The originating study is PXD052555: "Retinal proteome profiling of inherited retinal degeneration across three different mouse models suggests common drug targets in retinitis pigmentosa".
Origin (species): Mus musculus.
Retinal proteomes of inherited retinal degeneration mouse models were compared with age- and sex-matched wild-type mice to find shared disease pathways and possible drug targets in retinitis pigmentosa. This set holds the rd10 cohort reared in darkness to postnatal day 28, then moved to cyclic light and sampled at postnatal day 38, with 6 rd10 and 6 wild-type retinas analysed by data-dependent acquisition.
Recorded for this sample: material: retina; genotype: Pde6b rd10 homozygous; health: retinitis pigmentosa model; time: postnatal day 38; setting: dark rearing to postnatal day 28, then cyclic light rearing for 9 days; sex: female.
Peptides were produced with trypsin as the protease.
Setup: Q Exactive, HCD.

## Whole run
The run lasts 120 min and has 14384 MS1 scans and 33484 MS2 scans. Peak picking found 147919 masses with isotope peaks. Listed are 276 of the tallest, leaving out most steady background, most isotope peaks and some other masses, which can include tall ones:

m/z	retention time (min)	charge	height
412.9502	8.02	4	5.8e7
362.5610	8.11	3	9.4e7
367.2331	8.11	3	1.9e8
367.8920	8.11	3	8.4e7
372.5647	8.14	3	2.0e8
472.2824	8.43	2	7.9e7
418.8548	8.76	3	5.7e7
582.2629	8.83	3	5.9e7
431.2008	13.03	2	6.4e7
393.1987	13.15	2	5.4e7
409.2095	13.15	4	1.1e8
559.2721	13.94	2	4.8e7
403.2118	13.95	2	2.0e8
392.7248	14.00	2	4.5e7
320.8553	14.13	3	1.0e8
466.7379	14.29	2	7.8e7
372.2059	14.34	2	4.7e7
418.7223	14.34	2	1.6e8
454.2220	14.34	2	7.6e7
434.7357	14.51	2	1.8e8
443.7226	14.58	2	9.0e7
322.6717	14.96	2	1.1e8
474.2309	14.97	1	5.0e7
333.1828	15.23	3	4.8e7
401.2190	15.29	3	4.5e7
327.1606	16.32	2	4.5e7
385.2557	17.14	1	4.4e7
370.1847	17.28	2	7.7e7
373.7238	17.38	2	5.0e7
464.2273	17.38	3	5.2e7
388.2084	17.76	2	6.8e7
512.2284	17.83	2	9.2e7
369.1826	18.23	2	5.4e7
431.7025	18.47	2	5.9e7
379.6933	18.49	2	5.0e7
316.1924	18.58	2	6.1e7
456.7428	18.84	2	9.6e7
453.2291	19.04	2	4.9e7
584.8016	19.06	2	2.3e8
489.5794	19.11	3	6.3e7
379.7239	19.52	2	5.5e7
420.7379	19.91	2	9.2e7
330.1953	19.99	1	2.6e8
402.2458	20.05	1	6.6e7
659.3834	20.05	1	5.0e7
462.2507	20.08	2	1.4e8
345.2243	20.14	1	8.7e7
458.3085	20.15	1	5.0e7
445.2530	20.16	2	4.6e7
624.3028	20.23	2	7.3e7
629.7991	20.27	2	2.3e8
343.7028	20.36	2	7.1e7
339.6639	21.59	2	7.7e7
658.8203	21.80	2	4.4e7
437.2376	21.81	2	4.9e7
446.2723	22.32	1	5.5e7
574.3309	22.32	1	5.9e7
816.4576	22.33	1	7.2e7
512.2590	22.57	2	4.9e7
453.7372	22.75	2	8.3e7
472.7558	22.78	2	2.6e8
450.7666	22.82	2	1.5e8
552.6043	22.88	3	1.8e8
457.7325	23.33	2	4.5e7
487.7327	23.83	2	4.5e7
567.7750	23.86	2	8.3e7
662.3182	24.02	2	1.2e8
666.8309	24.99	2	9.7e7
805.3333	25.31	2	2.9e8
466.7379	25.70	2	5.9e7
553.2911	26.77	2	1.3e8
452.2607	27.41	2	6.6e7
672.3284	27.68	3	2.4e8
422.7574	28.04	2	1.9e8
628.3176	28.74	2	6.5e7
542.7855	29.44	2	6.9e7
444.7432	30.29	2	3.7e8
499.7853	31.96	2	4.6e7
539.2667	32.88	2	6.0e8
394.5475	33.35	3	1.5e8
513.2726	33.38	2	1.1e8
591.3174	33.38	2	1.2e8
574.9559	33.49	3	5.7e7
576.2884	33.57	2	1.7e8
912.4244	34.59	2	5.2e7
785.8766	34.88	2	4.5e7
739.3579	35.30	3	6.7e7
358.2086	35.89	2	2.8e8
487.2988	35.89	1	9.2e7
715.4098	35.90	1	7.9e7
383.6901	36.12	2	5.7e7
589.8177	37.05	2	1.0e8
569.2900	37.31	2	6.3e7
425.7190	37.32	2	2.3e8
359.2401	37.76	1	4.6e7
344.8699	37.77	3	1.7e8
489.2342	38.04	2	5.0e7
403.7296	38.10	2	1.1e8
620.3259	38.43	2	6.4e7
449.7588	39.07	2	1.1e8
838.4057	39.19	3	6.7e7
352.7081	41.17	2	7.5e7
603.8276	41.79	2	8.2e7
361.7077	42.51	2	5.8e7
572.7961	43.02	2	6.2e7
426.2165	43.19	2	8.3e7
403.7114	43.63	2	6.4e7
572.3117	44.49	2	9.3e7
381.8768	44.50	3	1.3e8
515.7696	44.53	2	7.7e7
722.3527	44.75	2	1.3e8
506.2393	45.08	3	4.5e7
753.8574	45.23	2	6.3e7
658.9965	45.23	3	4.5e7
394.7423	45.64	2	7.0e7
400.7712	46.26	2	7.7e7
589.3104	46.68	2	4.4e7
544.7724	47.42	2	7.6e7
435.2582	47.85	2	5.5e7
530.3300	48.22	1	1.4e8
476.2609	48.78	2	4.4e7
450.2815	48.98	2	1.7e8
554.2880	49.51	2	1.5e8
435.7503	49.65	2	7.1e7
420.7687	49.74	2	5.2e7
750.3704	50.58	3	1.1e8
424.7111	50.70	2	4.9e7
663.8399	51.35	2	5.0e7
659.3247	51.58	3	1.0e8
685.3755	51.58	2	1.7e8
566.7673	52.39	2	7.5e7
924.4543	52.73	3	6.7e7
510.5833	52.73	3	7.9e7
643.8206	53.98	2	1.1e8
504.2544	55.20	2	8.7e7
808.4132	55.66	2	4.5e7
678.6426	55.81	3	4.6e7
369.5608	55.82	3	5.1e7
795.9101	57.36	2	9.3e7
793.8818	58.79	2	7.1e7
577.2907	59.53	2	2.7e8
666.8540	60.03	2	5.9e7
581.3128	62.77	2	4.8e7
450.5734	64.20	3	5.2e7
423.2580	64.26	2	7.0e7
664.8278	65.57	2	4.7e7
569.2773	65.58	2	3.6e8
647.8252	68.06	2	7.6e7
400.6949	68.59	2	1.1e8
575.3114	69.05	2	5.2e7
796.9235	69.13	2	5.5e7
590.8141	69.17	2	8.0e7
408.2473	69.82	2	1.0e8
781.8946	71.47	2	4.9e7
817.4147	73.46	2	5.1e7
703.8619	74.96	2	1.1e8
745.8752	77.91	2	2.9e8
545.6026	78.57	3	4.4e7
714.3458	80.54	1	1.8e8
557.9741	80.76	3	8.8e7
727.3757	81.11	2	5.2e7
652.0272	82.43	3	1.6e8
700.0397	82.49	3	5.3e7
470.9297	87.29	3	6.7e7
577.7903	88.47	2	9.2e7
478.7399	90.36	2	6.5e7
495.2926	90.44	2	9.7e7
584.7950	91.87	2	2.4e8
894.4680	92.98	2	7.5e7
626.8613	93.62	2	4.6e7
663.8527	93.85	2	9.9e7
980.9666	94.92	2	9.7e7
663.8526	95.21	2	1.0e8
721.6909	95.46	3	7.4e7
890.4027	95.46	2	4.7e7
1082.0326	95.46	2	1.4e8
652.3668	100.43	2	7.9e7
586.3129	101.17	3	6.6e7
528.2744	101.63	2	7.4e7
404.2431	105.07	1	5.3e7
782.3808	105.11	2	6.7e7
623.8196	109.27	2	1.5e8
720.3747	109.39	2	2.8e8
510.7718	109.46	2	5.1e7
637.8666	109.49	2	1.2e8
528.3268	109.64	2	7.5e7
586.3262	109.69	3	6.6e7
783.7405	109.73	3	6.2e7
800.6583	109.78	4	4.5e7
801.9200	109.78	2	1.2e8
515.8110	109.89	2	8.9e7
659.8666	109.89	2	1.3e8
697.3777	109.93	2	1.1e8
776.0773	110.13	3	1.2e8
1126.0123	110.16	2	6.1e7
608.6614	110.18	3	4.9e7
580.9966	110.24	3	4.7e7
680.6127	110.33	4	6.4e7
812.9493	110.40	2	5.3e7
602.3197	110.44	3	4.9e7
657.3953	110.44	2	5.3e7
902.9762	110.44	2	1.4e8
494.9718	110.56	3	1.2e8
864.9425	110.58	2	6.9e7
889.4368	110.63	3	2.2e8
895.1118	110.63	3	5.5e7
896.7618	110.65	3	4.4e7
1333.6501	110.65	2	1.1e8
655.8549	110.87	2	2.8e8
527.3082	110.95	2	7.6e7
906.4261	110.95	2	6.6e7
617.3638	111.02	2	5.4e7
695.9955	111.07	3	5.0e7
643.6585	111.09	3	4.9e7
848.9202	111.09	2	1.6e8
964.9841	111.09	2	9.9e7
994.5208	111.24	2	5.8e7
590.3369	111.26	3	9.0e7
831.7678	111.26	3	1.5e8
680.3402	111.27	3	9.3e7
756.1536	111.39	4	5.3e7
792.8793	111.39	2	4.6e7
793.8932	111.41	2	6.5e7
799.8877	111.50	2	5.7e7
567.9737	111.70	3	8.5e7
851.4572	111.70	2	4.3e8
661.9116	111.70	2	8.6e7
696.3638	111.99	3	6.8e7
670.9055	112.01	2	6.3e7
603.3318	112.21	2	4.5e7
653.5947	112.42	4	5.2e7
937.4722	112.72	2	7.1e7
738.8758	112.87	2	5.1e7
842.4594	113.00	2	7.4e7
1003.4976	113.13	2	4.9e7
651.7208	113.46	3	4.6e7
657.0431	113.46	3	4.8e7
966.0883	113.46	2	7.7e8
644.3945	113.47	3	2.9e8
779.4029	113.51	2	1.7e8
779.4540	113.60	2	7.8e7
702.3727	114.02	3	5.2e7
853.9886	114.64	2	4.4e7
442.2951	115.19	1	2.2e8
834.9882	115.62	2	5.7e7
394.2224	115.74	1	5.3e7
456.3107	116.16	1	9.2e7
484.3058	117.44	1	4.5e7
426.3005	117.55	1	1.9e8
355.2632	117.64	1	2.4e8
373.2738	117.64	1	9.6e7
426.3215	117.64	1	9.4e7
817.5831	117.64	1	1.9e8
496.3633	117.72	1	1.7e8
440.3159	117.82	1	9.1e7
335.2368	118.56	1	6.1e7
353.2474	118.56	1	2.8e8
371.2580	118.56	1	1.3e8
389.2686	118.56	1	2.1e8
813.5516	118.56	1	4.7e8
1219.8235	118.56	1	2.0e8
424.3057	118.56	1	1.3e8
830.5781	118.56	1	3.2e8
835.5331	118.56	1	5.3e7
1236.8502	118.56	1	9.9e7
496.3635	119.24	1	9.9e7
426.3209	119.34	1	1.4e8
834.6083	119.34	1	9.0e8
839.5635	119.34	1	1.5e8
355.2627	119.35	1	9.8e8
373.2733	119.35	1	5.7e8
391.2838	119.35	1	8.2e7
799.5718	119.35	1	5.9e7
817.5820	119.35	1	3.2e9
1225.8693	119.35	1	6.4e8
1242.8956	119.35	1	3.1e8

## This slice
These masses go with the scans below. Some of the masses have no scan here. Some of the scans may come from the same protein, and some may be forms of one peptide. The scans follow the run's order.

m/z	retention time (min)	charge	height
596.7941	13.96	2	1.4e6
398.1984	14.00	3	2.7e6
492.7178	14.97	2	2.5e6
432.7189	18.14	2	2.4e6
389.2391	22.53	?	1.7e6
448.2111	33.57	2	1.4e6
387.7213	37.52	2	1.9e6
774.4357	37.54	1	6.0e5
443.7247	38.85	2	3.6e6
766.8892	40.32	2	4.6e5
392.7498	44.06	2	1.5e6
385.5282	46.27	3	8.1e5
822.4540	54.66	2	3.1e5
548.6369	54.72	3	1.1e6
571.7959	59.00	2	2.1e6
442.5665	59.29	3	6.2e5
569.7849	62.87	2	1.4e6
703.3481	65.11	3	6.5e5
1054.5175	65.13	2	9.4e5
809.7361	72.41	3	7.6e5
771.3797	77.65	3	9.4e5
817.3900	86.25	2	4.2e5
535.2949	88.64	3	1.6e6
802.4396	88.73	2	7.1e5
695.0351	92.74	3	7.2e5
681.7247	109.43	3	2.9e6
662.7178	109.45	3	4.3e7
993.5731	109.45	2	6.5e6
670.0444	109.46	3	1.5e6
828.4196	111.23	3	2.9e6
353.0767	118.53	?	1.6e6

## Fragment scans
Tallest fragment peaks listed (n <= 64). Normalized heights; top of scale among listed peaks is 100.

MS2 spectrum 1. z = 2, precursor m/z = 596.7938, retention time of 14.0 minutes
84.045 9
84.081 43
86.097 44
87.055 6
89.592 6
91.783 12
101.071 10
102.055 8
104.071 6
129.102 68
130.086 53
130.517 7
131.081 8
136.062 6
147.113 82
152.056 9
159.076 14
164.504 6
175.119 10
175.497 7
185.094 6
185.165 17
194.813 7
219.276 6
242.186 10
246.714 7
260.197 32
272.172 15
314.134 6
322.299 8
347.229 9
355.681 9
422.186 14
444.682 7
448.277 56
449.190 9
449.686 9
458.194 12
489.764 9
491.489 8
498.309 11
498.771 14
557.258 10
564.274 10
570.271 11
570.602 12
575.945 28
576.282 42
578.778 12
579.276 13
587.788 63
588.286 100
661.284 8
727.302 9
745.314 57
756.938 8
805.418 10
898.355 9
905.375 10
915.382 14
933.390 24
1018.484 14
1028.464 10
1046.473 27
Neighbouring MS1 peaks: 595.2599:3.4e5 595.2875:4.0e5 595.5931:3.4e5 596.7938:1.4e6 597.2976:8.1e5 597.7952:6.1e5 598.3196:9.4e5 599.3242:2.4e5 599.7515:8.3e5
Leading candidate: QSREEDTSLK (highly likely)
Labelled peaks: imm(E-H2O) 84.045, imm(K-NH3) 84.081, imm(L/I) 86.097, a1 101.071, imm(E) 102.055, y1-H2O 129.102, y1-NH3 130.086, y1 147.113, y2-H2O 242.186, y2 260.197, y3 347.229, y4 448.277, b8-H2O²⁺ 458.194, precursor-H2O²⁺ 587.788, precursor-NH3²⁺ 588.286, b6-H2O 727.302, b6 745.314, b8-H2O 915.382, b8 933.390, a9 1018.484, b9-H2O 1028.464, b9 1046.473

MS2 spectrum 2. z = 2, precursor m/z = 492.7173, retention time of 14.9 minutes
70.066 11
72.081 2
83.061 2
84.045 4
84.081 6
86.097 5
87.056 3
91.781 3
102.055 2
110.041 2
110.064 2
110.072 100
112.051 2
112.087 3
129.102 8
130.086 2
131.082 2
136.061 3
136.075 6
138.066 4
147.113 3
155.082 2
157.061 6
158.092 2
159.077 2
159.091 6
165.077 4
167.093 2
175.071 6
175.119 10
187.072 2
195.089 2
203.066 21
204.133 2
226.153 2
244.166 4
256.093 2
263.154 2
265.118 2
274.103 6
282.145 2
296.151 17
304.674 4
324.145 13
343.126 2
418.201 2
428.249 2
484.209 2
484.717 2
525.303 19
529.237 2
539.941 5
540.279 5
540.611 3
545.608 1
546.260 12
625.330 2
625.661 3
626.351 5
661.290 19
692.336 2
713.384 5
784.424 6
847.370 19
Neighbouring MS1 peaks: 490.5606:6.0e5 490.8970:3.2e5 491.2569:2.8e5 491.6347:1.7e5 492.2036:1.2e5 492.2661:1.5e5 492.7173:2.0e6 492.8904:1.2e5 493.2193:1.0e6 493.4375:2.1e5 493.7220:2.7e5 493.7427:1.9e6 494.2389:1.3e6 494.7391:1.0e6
Leading candidate: HWDQNER (almost certain)
Labelled peaks: imm(E-H2O) 84.045, imm(N) 87.056, imm(E) 102.055, imm(H) 110.072, imm(R-NH3) 112.087, y1-NH3 158.092, imm(W) 159.091, y1 175.119, a2 296.151, b2 324.145, y3 418.201, precursor-NH3²⁺ 484.209, y4-NH3 529.237, y4 546.260, y5 661.290, y6 847.370

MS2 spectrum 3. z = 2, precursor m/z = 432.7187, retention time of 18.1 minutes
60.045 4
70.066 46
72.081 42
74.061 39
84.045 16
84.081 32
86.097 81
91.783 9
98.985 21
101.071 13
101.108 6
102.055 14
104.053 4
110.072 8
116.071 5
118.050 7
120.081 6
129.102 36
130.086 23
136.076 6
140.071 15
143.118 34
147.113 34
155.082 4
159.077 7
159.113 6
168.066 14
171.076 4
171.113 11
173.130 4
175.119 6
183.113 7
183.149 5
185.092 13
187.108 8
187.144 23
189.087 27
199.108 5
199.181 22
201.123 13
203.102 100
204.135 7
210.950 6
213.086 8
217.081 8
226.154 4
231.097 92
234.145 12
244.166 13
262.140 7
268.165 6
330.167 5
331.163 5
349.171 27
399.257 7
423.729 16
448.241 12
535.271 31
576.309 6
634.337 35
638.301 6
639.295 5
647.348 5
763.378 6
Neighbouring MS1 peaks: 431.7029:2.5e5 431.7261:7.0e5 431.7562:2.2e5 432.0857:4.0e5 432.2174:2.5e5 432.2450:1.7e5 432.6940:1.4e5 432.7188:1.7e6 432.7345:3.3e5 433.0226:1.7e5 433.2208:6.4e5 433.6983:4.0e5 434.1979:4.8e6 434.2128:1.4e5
Leading candidate: TEVSVSDK (almost certain)
Labelled peaks: imm(S) 60.045, imm(V) 72.081, a1 74.061, imm(E-H2O) 84.045, imm(K-NH3) 84.081, imm(K) 101.108, imm(E) 102.055, y1-H2O 129.102, y1-NH3 130.086, y1 147.113, int VS-CO 159.113, int VS 187.108, a2 203.102, b2-H2O 213.086, b2 231.097, y2 262.140, b3 330.167, y3-H2O 331.163, y3 349.171, y4 448.241, y5 535.271, y6 634.337, y7 763.378

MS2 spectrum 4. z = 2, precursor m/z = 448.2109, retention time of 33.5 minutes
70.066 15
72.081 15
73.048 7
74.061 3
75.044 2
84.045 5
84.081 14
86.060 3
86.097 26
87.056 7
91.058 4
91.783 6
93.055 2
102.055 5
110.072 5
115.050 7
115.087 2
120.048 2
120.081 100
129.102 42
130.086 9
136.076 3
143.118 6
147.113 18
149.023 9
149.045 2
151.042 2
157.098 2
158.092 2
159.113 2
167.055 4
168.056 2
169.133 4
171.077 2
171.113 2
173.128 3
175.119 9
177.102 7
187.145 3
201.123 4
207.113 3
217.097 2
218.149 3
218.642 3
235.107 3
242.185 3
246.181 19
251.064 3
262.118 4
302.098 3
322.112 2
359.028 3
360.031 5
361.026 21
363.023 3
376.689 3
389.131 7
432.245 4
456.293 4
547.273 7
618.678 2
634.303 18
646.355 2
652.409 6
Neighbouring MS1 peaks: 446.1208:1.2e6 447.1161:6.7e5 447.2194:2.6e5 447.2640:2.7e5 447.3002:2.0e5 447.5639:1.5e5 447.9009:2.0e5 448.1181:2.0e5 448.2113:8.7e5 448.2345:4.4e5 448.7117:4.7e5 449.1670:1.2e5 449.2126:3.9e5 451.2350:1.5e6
Leading candidate: GGFSDADVK (almost certain)
Labelled peaks: imm(V) 72.081, imm(K-NH3) 84.081, a2 87.056, b2 115.050, imm(F) 120.081, y1-H2O 129.102, y1-NH3 130.086, y1 147.113, int FS-CO 207.113, int FS-H2O 217.097, int FS 235.107, y2 246.181, b3 262.118, int DAD 302.098, int SDAD 389.131, y4 432.245, y5 547.273, y6 634.303

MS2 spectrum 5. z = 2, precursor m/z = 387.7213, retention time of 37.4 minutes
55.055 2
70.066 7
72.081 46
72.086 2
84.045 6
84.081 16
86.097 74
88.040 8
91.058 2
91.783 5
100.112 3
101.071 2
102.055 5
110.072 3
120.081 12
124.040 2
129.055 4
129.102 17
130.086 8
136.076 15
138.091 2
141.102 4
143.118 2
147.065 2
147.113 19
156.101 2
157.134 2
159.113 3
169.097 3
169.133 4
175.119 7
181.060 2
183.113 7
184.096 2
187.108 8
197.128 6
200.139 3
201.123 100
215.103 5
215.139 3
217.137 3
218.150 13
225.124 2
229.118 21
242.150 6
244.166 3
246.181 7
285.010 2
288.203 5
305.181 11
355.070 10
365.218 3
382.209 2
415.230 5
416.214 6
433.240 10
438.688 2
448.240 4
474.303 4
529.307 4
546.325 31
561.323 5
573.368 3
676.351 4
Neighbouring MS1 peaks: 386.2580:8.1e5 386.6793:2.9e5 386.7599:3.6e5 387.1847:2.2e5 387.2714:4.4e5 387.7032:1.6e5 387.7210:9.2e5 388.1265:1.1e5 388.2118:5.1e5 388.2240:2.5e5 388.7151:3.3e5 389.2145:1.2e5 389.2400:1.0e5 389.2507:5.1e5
Leading candidate: DLLQSAK (highly likely)
Labelled peaks: imm(Q-NH3) 84.045, imm(K-NH3) 84.081, imm(L/I) 86.097, a1 88.040, imm(Q) 101.071, y1-H2O 129.102, y1-NH3 130.086, y1 147.113, y2-H2O 200.139, a2 201.123, y2 218.150, b2 229.118, int LQ 242.150, y3 305.181, y4-H2O 415.230, y4-NH3 416.214, y4 433.240, y5 546.325

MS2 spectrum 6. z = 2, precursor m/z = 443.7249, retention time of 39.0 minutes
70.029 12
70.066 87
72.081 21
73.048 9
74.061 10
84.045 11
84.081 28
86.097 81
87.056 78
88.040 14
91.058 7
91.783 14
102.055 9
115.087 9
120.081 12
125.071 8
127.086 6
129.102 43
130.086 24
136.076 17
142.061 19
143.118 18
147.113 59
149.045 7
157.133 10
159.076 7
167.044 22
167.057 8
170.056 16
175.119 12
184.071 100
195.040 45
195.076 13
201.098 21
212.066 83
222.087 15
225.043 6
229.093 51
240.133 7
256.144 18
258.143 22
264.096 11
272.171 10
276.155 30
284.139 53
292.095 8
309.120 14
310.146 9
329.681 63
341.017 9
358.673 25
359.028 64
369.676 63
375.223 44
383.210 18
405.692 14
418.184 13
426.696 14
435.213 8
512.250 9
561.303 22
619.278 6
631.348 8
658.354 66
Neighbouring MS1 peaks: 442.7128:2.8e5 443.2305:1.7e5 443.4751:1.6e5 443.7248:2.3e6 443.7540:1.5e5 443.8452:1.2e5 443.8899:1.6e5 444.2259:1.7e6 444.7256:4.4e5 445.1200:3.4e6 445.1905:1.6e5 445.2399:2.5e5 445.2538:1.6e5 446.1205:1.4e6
Leading candidate: NNPWVEK (almost certain)
Labelled peaks: imm(P) 70.066, imm(V) 72.081, imm(E-H2O) 84.045, imm(K-NH3) 84.081, a1 87.056, imm(E) 102.055, y1-H2O 129.102, y1-NH3 130.086, y1 147.113, a2 201.098, b2-NH3 212.066, b2 229.093, int PW-CO 256.144, y2-H2O 258.143, y2 276.155, int PW 284.139, b3-NH3 309.120, y5²⁺ 329.681, y3 375.223, int PWV 383.210, precursor-NH3²⁺ 435.213, int PWVE 512.250, y4 561.303, y5 658.354

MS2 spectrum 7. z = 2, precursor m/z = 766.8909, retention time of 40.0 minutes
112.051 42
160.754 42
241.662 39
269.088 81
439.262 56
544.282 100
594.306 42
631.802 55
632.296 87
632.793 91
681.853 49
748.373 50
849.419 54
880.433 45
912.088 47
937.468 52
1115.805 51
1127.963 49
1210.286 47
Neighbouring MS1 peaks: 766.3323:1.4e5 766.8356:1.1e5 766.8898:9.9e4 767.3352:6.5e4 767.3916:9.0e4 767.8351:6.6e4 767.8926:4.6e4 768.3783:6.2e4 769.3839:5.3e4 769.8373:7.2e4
Leading candidate: unidentified

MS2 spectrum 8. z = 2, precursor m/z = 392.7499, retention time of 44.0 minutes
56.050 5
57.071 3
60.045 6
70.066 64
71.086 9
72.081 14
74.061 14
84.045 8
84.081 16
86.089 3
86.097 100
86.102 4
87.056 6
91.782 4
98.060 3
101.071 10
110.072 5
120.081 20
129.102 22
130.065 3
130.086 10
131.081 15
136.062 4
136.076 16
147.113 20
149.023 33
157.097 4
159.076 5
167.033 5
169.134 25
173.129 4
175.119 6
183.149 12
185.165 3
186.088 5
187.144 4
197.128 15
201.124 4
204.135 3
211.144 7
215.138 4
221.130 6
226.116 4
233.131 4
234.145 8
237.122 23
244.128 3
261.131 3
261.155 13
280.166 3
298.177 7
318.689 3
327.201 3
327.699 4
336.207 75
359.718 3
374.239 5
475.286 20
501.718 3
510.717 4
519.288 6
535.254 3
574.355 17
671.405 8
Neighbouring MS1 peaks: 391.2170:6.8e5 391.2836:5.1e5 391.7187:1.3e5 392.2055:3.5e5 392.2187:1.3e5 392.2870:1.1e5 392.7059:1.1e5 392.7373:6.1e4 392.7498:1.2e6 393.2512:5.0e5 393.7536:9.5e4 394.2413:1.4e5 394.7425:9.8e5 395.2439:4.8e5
Leading candidate: LPVTINK (almost certain)
Labelled peaks: imm(P) 70.066, imm(V) 72.081, imm(T) 74.061, imm(K-NH3) 84.081, imm(L/I) 86.097, imm(N) 87.056, y1-H2O 129.102, y1-NH3 130.086, y1 147.113, int PV-CO 169.134, int VT-CO 173.129, a2 183.149, int TI-CO 187.144, int PV 197.128, int VT 201.124, b2 211.144, int TI 215.138, y2-NH3 244.128, y2 261.155, int PVT-H2O 280.166, int PVT 298.177, y6-H2O²⁺ 327.201, y6²⁺ 336.207, y3 374.239, y4 475.286, y5 574.355, y6 671.405

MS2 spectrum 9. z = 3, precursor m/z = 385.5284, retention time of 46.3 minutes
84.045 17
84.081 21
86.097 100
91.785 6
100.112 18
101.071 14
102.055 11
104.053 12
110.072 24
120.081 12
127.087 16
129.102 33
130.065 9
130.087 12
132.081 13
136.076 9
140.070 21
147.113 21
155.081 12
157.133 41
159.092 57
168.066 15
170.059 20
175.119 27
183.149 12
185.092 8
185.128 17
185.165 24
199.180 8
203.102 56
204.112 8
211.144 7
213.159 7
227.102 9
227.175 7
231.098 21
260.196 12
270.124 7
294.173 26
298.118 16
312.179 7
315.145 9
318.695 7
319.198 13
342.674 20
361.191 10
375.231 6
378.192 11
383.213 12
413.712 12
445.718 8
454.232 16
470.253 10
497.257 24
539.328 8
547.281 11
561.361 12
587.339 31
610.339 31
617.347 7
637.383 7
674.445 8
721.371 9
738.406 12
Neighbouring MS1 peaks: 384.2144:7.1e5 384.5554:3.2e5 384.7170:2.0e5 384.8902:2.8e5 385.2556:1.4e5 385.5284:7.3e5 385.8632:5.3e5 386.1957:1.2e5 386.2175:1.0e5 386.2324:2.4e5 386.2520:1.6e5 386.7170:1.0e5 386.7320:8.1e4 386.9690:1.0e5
Leading candidate: TEWQLNAHR (almost certain)
Labelled peaks: imm(E-H2O) 84.045, imm(L/I) 86.097, imm(Q) 101.071, imm(E) 102.055, imm(H) 110.072, imm(W) 159.092, y1 175.119, a2 203.102, b2 231.098, y2 312.179, y6-NH3²⁺ 361.191, y3 383.213, y7-NH3²⁺ 454.232, y4 497.257, y5 610.339, y6-NH3 721.371, y6 738.406

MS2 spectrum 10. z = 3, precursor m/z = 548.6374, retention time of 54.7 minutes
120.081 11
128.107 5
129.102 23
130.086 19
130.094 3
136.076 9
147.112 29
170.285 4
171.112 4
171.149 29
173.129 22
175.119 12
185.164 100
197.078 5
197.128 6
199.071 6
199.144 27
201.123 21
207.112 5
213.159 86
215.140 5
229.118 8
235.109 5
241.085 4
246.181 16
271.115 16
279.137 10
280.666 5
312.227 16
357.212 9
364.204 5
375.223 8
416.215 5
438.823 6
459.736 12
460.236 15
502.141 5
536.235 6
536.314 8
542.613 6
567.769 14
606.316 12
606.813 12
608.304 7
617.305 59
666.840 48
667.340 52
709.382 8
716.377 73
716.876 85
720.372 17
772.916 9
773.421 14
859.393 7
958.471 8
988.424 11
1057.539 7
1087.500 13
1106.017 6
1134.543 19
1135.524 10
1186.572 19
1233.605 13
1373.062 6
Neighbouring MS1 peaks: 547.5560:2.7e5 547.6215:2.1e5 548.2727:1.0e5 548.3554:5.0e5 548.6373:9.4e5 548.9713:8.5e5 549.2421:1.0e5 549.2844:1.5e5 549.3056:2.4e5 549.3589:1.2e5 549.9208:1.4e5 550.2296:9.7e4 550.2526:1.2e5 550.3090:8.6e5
Leading candidate: VLVVVTDGRSQDEVK (almost certain)
Labelled peaks: y1-H2O 129.102, y1-NH3 130.086, y1 147.112, int VV-CO 171.149, int VT-CO 173.129, a2 185.164, int VV 199.144, int VT 201.123, b2 213.159, int EV 229.118, y2 246.181, b3 312.227, y3-H2O 357.212, y3 375.223, y8²⁺ 459.736, y10²⁺ 567.769, y11-H2O²⁺ 608.304, y11²⁺ 617.305, y12²⁺ 666.840, y12²⁺ isotope 667.340, y13²⁺ 716.377, y13²⁺ isotope 716.876, y14²⁺ 772.916, y14²⁺ isotope 773.421, y10 1134.543, y11 1233.605

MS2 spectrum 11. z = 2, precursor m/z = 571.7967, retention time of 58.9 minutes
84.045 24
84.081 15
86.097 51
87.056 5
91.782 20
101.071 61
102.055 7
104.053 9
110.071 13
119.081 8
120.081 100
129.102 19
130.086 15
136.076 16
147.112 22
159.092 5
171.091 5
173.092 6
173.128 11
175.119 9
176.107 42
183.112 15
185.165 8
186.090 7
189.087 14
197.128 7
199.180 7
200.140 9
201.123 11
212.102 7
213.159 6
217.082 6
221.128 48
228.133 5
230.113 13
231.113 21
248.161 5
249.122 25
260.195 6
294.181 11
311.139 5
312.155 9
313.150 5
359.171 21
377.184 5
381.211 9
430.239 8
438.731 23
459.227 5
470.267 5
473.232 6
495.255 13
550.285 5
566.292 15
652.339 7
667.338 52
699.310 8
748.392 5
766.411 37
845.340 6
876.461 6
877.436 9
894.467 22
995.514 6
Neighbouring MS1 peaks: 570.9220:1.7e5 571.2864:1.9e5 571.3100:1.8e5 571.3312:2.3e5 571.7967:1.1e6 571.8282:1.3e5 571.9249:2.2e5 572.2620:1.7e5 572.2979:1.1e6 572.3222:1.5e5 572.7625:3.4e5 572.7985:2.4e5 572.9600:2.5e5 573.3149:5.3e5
Leading candidate: FTQVTANSFK (almost certain)
Labelled peaks: imm(Q-NH3) 84.045, imm(K-NH3) 84.081, imm(N) 87.056, imm(Q) 101.071, imm(F) 120.081, y1-H2O 129.102, y1-NH3 130.086, y1 147.112, int TA 173.092, int VT-CO 173.128, int VT-H2O 183.112, int QV-CO 200.140, int VT 201.123, int TQ-H2O 212.102, a2 221.128, int QV 228.133, int TQ 230.113, b2-H2O 231.113, b2 249.122, y2 294.181, b3-H2O 359.171, b3 377.184, y3 381.211, y8-H2O²⁺ 438.731, b4-NH3 459.227, y4 495.255, y5 566.292, y6 667.338, y7-H2O 748.392, y7 766.411, y8-H2O 876.461, y8-NH3 877.436, y8 894.467, y9 995.514

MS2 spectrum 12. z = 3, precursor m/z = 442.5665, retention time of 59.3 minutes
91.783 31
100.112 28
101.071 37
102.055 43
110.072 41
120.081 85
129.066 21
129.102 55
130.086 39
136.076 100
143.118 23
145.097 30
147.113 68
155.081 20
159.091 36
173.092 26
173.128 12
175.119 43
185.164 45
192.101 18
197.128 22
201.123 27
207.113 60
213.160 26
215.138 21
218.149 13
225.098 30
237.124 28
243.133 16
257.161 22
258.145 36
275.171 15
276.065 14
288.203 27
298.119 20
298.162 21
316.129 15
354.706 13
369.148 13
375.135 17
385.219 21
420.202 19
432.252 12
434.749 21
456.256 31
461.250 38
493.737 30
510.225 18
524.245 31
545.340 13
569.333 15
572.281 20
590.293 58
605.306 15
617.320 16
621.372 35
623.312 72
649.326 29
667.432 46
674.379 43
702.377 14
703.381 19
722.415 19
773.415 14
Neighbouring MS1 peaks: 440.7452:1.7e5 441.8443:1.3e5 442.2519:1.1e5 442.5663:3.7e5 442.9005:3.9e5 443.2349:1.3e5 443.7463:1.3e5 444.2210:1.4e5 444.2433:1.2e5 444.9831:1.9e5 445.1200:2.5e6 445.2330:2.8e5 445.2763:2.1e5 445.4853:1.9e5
Leading candidate: ISHGEVLEWQK (almost certain)
Labelled peaks: imm(Q) 101.071, imm(E) 102.055, imm(H) 110.072, y1-H2O 129.102, y1-NH3 130.086, y1 147.113, imm(W) 159.091, a2 173.128, b2 201.123, y2-H2O 257.161, y2-NH3 258.145, y2 275.171, y3 461.250, b5 524.245, y4-H2O 572.281, y4 590.293, b6-H2O 605.306, b6 623.312, y5 703.381

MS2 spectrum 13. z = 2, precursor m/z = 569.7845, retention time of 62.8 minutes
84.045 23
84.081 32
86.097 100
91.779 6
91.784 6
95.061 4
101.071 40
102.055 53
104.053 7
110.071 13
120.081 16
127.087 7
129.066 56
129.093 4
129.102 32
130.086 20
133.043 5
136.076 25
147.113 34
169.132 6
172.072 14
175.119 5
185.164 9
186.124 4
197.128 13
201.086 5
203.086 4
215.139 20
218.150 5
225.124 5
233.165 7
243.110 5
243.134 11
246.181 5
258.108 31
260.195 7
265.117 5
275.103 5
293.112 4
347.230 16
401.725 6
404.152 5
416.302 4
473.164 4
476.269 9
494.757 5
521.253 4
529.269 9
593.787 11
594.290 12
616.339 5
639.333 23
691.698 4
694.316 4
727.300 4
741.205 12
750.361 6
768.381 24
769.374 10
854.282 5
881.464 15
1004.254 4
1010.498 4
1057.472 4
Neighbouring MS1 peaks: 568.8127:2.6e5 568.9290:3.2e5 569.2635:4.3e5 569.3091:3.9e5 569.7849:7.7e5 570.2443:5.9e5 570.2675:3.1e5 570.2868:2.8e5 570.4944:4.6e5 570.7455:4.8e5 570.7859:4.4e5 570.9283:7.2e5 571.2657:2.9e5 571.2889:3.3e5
Leading candidate: GAELEYESLK (almost certain)
Labelled peaks: imm(E-H2O) 84.045, imm(K-NH3) 84.081, imm(L/I) 86.097, a2 101.071, imm(E) 102.055, b2 129.066, y1-H2O 129.102, y1-NH3 130.086, imm(Y) 136.076, y1 147.113, int AE 201.086, int EL-CO 215.139, int EL-H2O 225.124, int EL 243.134, b3 258.108, y2 260.195, int EY-CO 265.117, int EY-H2O 275.103, int EY 293.112, y3 347.230, y4 476.269, y5 639.333, y6-H2O 750.361, y6 768.381, y7 881.464, y8 1010.498

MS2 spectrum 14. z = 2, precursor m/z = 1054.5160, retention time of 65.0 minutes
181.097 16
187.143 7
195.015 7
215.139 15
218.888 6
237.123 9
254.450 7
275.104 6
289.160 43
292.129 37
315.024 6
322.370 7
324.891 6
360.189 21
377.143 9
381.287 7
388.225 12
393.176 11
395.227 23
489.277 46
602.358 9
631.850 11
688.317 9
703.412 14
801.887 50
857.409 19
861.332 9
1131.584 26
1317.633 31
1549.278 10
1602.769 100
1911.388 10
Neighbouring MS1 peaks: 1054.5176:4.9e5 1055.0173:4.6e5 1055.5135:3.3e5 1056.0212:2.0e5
Leading candidate: ITYQPSTGEGNEQTITVGGR (highly likely)
Labelled peaks: a2 187.143, b2 215.139, y3 289.160, int YQ 292.129, b3-H2O 360.189, y4 388.225, int TYQ 393.176, y5 489.277, y6 602.358, y7 703.412, y16²⁺ 801.887, y17-NH3²⁺ 857.409, y11 1131.584, y13 1317.633, y16 1602.769

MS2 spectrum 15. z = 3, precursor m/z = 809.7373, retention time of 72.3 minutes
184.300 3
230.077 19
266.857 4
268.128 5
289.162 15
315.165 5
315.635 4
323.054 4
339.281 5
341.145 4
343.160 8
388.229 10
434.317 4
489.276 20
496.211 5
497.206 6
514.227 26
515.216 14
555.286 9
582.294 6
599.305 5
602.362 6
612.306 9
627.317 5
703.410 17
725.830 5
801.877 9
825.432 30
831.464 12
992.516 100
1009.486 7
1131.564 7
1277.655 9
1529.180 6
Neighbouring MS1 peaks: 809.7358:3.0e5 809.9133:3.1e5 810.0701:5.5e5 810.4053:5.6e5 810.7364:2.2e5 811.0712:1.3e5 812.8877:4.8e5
Compared with scan 14, this peptide measures about 319.17 Da heavier. The peaks in common include that scan's y3, y4, y5, y6, y7, y11 and y16²⁺.
Leading candidate: YRITYQPSTGEGNEQTITVGGR (highly likely)
Labelled peaks: y3 289.162, int TVGG 315.165, int PSTG 343.160, y4 388.229, y5 489.276, y6 602.362, y7 703.410, b13-NH3²⁺ 725.830, y16²⁺ 801.877, b6 825.432, y8 831.464, y11 1131.564

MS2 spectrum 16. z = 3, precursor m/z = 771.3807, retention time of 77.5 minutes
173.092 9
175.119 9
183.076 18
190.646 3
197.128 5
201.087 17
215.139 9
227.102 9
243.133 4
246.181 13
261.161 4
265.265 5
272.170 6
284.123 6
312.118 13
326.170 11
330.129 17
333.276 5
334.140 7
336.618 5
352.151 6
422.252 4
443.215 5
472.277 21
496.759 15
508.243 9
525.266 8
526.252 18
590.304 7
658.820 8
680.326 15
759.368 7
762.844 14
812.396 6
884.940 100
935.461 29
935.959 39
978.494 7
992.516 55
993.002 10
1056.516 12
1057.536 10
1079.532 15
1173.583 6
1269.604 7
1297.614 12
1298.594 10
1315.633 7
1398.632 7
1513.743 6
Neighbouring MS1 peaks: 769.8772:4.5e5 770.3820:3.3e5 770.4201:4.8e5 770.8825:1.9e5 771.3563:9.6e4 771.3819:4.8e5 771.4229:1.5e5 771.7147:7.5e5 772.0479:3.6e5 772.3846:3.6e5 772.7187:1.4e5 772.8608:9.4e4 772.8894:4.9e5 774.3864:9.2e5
Leading candidate: EAELTPENIAAAREESEPEVK (highly likely)
Labelled peaks: a2 173.092, b2-H2O 183.076, int LT-H2O 197.128, b2 201.087, int LT 215.139, int PE 227.102, int EL 243.133, y2 246.181, b3-H2O 312.118, int PEV 326.170, b3 330.129, b4 443.215, y4 472.277, int PENIA 525.266, b5-H2O 526.252, y16²⁺ 884.940, y17²⁺ 935.461, y17²⁺ isotope 935.959, y19²⁺ 1056.516, y10 1173.583, y12 1315.633

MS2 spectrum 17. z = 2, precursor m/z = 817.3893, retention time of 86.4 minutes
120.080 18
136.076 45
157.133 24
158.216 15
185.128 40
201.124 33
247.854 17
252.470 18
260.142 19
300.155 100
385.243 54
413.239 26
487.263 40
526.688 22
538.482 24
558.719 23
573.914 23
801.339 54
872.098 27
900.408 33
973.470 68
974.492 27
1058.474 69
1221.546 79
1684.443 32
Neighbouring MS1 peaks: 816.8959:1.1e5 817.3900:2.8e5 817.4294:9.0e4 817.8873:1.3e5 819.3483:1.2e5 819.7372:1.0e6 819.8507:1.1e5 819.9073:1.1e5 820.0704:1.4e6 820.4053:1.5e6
Leading candidate: ALDIYSAVDDASHEK (almost certain)
Labelled peaks: imm(Y) 136.076, a2 157.133, b2 185.128, b3 300.155, a4 385.243, b4 413.239, y7 801.339, y8 900.408, y10 1058.474, b12 1221.546

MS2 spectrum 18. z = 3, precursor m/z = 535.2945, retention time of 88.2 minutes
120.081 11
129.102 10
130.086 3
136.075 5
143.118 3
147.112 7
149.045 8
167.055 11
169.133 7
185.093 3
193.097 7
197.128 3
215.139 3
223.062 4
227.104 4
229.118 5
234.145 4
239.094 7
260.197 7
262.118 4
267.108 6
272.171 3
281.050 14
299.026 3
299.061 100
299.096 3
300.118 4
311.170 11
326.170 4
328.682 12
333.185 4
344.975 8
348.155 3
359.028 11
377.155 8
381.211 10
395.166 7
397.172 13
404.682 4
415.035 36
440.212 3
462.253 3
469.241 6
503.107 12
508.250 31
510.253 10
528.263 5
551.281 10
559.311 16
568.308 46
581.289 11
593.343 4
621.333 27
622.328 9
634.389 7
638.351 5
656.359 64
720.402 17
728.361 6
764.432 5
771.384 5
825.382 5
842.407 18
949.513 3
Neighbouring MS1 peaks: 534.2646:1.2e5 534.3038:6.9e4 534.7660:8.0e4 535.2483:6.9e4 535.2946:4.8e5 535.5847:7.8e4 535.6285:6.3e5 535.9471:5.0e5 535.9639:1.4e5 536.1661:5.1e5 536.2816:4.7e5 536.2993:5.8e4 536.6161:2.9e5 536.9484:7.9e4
Leading candidate: HEQILVLDPPSDLK (almost certain)
Labelled peaks: y1-H2O 129.102, y1-NH3 130.086, y1 147.112, y2 260.197, b2 267.108, int PSD 300.118, b5²⁺ 311.170, int LDP 326.170, y6²⁺ 328.682, b3-H2O 377.155, b3 395.166, int DPPS 397.172, y4 462.253, b4 508.250, y5 559.311, a5 593.343, b5 621.333, y6-H2O 638.351, y6 656.359, b6 720.402, y7 771.384
Another precursor seems to contribute: KNPEVPVNFAEFSK (3+), giving y2 234.145, y3 381.211, b4 469.241, y4 510.253, b5 568.308, y5 581.289, y6 728.361, b7 764.432, y7 842.407

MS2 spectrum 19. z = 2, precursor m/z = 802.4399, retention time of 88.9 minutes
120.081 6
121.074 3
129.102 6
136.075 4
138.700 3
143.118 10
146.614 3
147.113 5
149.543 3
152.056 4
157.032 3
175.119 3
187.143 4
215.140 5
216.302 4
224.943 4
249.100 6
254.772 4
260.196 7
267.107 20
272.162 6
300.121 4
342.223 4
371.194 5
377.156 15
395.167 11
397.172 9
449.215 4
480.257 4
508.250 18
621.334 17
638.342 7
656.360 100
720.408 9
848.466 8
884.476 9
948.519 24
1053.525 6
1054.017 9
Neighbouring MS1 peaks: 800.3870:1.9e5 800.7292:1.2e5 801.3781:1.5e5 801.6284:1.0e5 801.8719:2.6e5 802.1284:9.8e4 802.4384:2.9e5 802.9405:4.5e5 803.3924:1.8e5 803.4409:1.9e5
The same neutral mass as scan 18, in a different charge state. The peaks in common include that scan's b2, b3, b4, b5, b6, y1, y2 and y6.
Leading candidate: HEQILVLDPPSDLK (almost certain)
Labelled peaks: y1-H2O 129.102, y1 147.113, b2-H2O 249.100, y2 260.196, b2 267.107, int PSD 300.121, int EQI 371.194, b3-H2O 377.156, b3 395.167, int DPPS 397.172, a4 480.257, b4 508.250, b5 621.334, y6-H2O 638.342, y6 656.360, b6 720.408, y8 884.476, b8 948.519

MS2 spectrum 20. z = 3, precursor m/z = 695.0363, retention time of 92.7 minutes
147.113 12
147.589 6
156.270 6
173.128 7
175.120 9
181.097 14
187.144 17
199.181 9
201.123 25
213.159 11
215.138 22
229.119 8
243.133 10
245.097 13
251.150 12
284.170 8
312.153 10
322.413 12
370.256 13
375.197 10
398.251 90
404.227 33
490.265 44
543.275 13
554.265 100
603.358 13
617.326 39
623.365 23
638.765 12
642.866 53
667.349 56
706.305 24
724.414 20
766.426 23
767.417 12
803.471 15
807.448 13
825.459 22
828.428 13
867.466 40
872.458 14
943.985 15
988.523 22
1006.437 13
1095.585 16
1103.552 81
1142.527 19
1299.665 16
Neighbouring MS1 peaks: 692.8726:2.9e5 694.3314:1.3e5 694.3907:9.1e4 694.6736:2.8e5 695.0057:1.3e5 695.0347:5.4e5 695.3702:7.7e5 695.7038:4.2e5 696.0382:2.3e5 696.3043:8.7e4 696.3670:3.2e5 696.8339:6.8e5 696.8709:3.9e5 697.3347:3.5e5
Leading candidate: RLQPQTTYDITVLPM(+15.99)YK (almost certain)
Labelled peaks: y1 147.113, int TV-CO 173.128, int IT-CO 187.144, int TV 201.123, int VL 213.159, int IT 215.138, int DI 229.119, int PM(+15.99) 245.097, a3 370.256, y6-NH3²⁺ 375.197, b3 398.251, b7-H2O²⁺ 404.227, y4-CH4SO 490.265, b9-H2O²⁺ 543.275, y4 554.265, b5 623.365, y5 667.349, int PQTTYD 706.305, b6 724.414, y6 766.426, y7-CH4SO 803.471, b7-H2O 807.448, b7 825.459, y7 867.466, b8 988.523, y9 1095.585, b9 1103.552, b11-H2O 1299.665

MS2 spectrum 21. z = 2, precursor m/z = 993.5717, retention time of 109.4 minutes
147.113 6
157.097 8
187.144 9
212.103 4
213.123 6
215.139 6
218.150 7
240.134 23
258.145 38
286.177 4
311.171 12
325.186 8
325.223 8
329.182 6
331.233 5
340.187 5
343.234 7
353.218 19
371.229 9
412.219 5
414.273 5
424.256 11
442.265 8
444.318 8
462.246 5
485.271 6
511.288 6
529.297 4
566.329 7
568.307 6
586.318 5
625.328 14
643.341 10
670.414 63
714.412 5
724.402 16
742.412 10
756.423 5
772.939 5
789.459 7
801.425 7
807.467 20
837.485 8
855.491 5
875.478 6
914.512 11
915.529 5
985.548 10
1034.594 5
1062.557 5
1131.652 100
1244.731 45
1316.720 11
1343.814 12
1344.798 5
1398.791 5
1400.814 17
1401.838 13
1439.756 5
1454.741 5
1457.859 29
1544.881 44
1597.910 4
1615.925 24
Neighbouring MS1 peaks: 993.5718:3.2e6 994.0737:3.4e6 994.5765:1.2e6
Leading candidate: GVTIASGGVLPNIHPELLAK (almost certain)
Labelled peaks: y1 147.113, b2 157.097, int TI-CO 187.144, int PN 212.103, int TI 215.139, y2 218.150, b3-H2O 240.134, b3 258.145, int TIA 286.177, int LPN 325.186, int IASG 329.182, y3 331.233, int PEL 340.187, a4 343.234, b4-H2O 353.218, b4 371.229, a5 414.273, b5-H2O 424.256, b5 442.265, y4 444.318, int PNIH 462.246, b6-H2O 511.288, b6 529.297, y10²⁺ 566.329, b7-H2O 568.307, b7 586.318, b8-H2O 625.328, b8 643.341, y6 670.414, a9 714.412, b9-H2O 724.402, b9 742.412, y15²⁺ 772.939, y7-H2O 789.459, y7 807.467, b10-H2O 837.485, b10 855.491, y18²⁺ 915.529, y9 1034.594, y10 1131.652, y11 1244.731, b14 1316.720, y12 1343.814, y13 1400.814, y14 1457.859, y15 1544.881, y16-H2O 1597.910, y16 1615.925

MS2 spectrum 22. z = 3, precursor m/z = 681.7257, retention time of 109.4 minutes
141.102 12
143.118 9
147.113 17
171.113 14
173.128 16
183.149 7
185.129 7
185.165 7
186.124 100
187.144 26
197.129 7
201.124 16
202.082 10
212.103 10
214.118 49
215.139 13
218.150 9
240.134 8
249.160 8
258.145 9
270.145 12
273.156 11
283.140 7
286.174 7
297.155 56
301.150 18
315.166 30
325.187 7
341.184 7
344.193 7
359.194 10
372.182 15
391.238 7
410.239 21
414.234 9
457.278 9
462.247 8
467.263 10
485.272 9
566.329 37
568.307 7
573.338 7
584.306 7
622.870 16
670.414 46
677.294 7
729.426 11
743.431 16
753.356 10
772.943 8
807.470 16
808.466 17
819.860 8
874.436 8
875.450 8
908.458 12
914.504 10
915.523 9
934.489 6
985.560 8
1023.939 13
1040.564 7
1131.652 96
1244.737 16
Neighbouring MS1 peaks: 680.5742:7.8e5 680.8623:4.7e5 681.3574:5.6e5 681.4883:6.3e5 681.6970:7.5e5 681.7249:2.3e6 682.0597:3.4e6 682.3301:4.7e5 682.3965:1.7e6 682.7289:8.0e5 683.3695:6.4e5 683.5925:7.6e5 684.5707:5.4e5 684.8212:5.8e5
Compared with scan 21, this peptide measures about 57.03 Da heavier. Recurring here: that scan's y2, y6, y7, y10, y10²⁺, y11, y15²⁺ and y18²⁺. Moved by the same mass: scan 21's b2 to 214.118, b3 to 315.166.
Leading candidate: (+57.02)-GVTIASGGVLPNIHPELLAK (more likely than not)
Labelled peaks: y1 147.113, int IA 185.129, a2 186.124, int TI-CO 187.144, int TI-H2O 197.129, y2-NH3 201.124, int SGG 202.082, int PN 212.103, b2 214.118, int TI 215.139, y2 218.150, int TIA 286.174, b3-H2O 297.155, int SGGV 301.150, b3 315.166, int LPN 325.187, b4-H2O 410.239, int PNIH 462.247, y10²⁺ 566.329, b6-H2O 568.307, y11²⁺ 622.870, y6 670.414, y14²⁺ 729.426, y15²⁺ 772.943, y7 807.470, y16²⁺ 808.466, y18²⁺ 915.523, y10 1131.652, y11 1244.737

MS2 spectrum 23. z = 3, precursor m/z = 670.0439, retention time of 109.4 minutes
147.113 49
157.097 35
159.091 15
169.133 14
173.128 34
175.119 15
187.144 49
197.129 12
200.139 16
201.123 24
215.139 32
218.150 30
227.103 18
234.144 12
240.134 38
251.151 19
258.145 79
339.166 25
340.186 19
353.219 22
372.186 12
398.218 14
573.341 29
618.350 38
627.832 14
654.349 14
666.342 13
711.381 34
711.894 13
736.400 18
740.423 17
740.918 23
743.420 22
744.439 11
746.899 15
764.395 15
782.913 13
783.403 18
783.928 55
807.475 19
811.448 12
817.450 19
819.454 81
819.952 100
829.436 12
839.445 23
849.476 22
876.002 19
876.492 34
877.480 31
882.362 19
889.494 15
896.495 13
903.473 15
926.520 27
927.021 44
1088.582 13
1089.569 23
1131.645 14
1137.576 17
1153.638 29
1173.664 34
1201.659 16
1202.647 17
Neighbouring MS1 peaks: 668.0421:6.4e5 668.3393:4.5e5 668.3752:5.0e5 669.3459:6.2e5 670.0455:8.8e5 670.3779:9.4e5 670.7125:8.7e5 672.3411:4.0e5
Leading candidate: unassigned

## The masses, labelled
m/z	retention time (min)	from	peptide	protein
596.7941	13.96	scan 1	QSREEDTSLK	Slc3a2
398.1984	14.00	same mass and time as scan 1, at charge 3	QSREEDTSLK	Slc3a2
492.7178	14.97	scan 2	HWDQNER	Slc3a2
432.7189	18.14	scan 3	TEVSVSDK	Cmas
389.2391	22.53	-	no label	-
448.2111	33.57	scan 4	GGFSDADVK	Thrap3
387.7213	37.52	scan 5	DLLQSAK	Slc3a2
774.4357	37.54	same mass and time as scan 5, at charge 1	DLLQSAK	Slc3a2
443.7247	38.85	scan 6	NNPWVEK	Gng13
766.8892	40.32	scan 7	no label	-
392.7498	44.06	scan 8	LPVTINK	Ap2a1
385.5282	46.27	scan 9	TEWQLNAHR	Col12a1
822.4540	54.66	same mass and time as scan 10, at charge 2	VLVVVTDGRSQDEVK	Col12a1
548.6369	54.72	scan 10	VLVVVTDGRSQDEVK	Col12a1
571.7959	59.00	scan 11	FTQVTANSFK	Col12a1
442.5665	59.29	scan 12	ISHGEVLEWQK	Srrt
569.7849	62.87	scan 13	GAELEYESLK	Myo5a
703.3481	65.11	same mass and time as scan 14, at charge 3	ITYQPSTGEGNEQTITVGGR	Col12a1
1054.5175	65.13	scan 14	ITYQPSTGEGNEQTITVGGR	Col12a1
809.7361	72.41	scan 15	YRITYQPSTGEGNEQTITVGGR	Col12a1
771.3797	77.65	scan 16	EAELTPENIAAAREESEPEVK	Map1a
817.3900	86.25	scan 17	ALDIYSAVDDASHEK	Cartpt
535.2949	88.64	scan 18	HEQILVLDPPSDLK	Vapa
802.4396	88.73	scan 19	HEQILVLDPPSDLK	Vapa
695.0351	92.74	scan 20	RLQPQTTYDITVLPM(+15.99)YK	Col12a1
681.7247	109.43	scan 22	(+57.02)-GVTIASGGVLPNIHPELLAK (uncertain)	Macroh2a1, if the peptide is right
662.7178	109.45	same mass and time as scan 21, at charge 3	GVTIASGGVLPNIHPELLAK	Macroh2a1
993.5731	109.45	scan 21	GVTIASGGVLPNIHPELLAK	Macroh2a1
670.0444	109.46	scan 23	no label	-
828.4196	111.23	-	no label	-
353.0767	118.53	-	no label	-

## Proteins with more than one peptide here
- Scans 1, 2 and 5: 3 peptides of Amino acid transporter heavy chain SLC3A2 (Slc3a2, P10852). These scans cover residues 185-191, 449-455 and 497-506 of its 526 residues.
- Scans 9, 10, 11, 14, 15 and 20: 6 peptides of Collagen alpha-1(XII) chain (Col12a1, Q60847). These scans cover residues 640-649, 1054-1070, 1249-1257, 1785-1806 and 2430-2444 of its 3120 residues.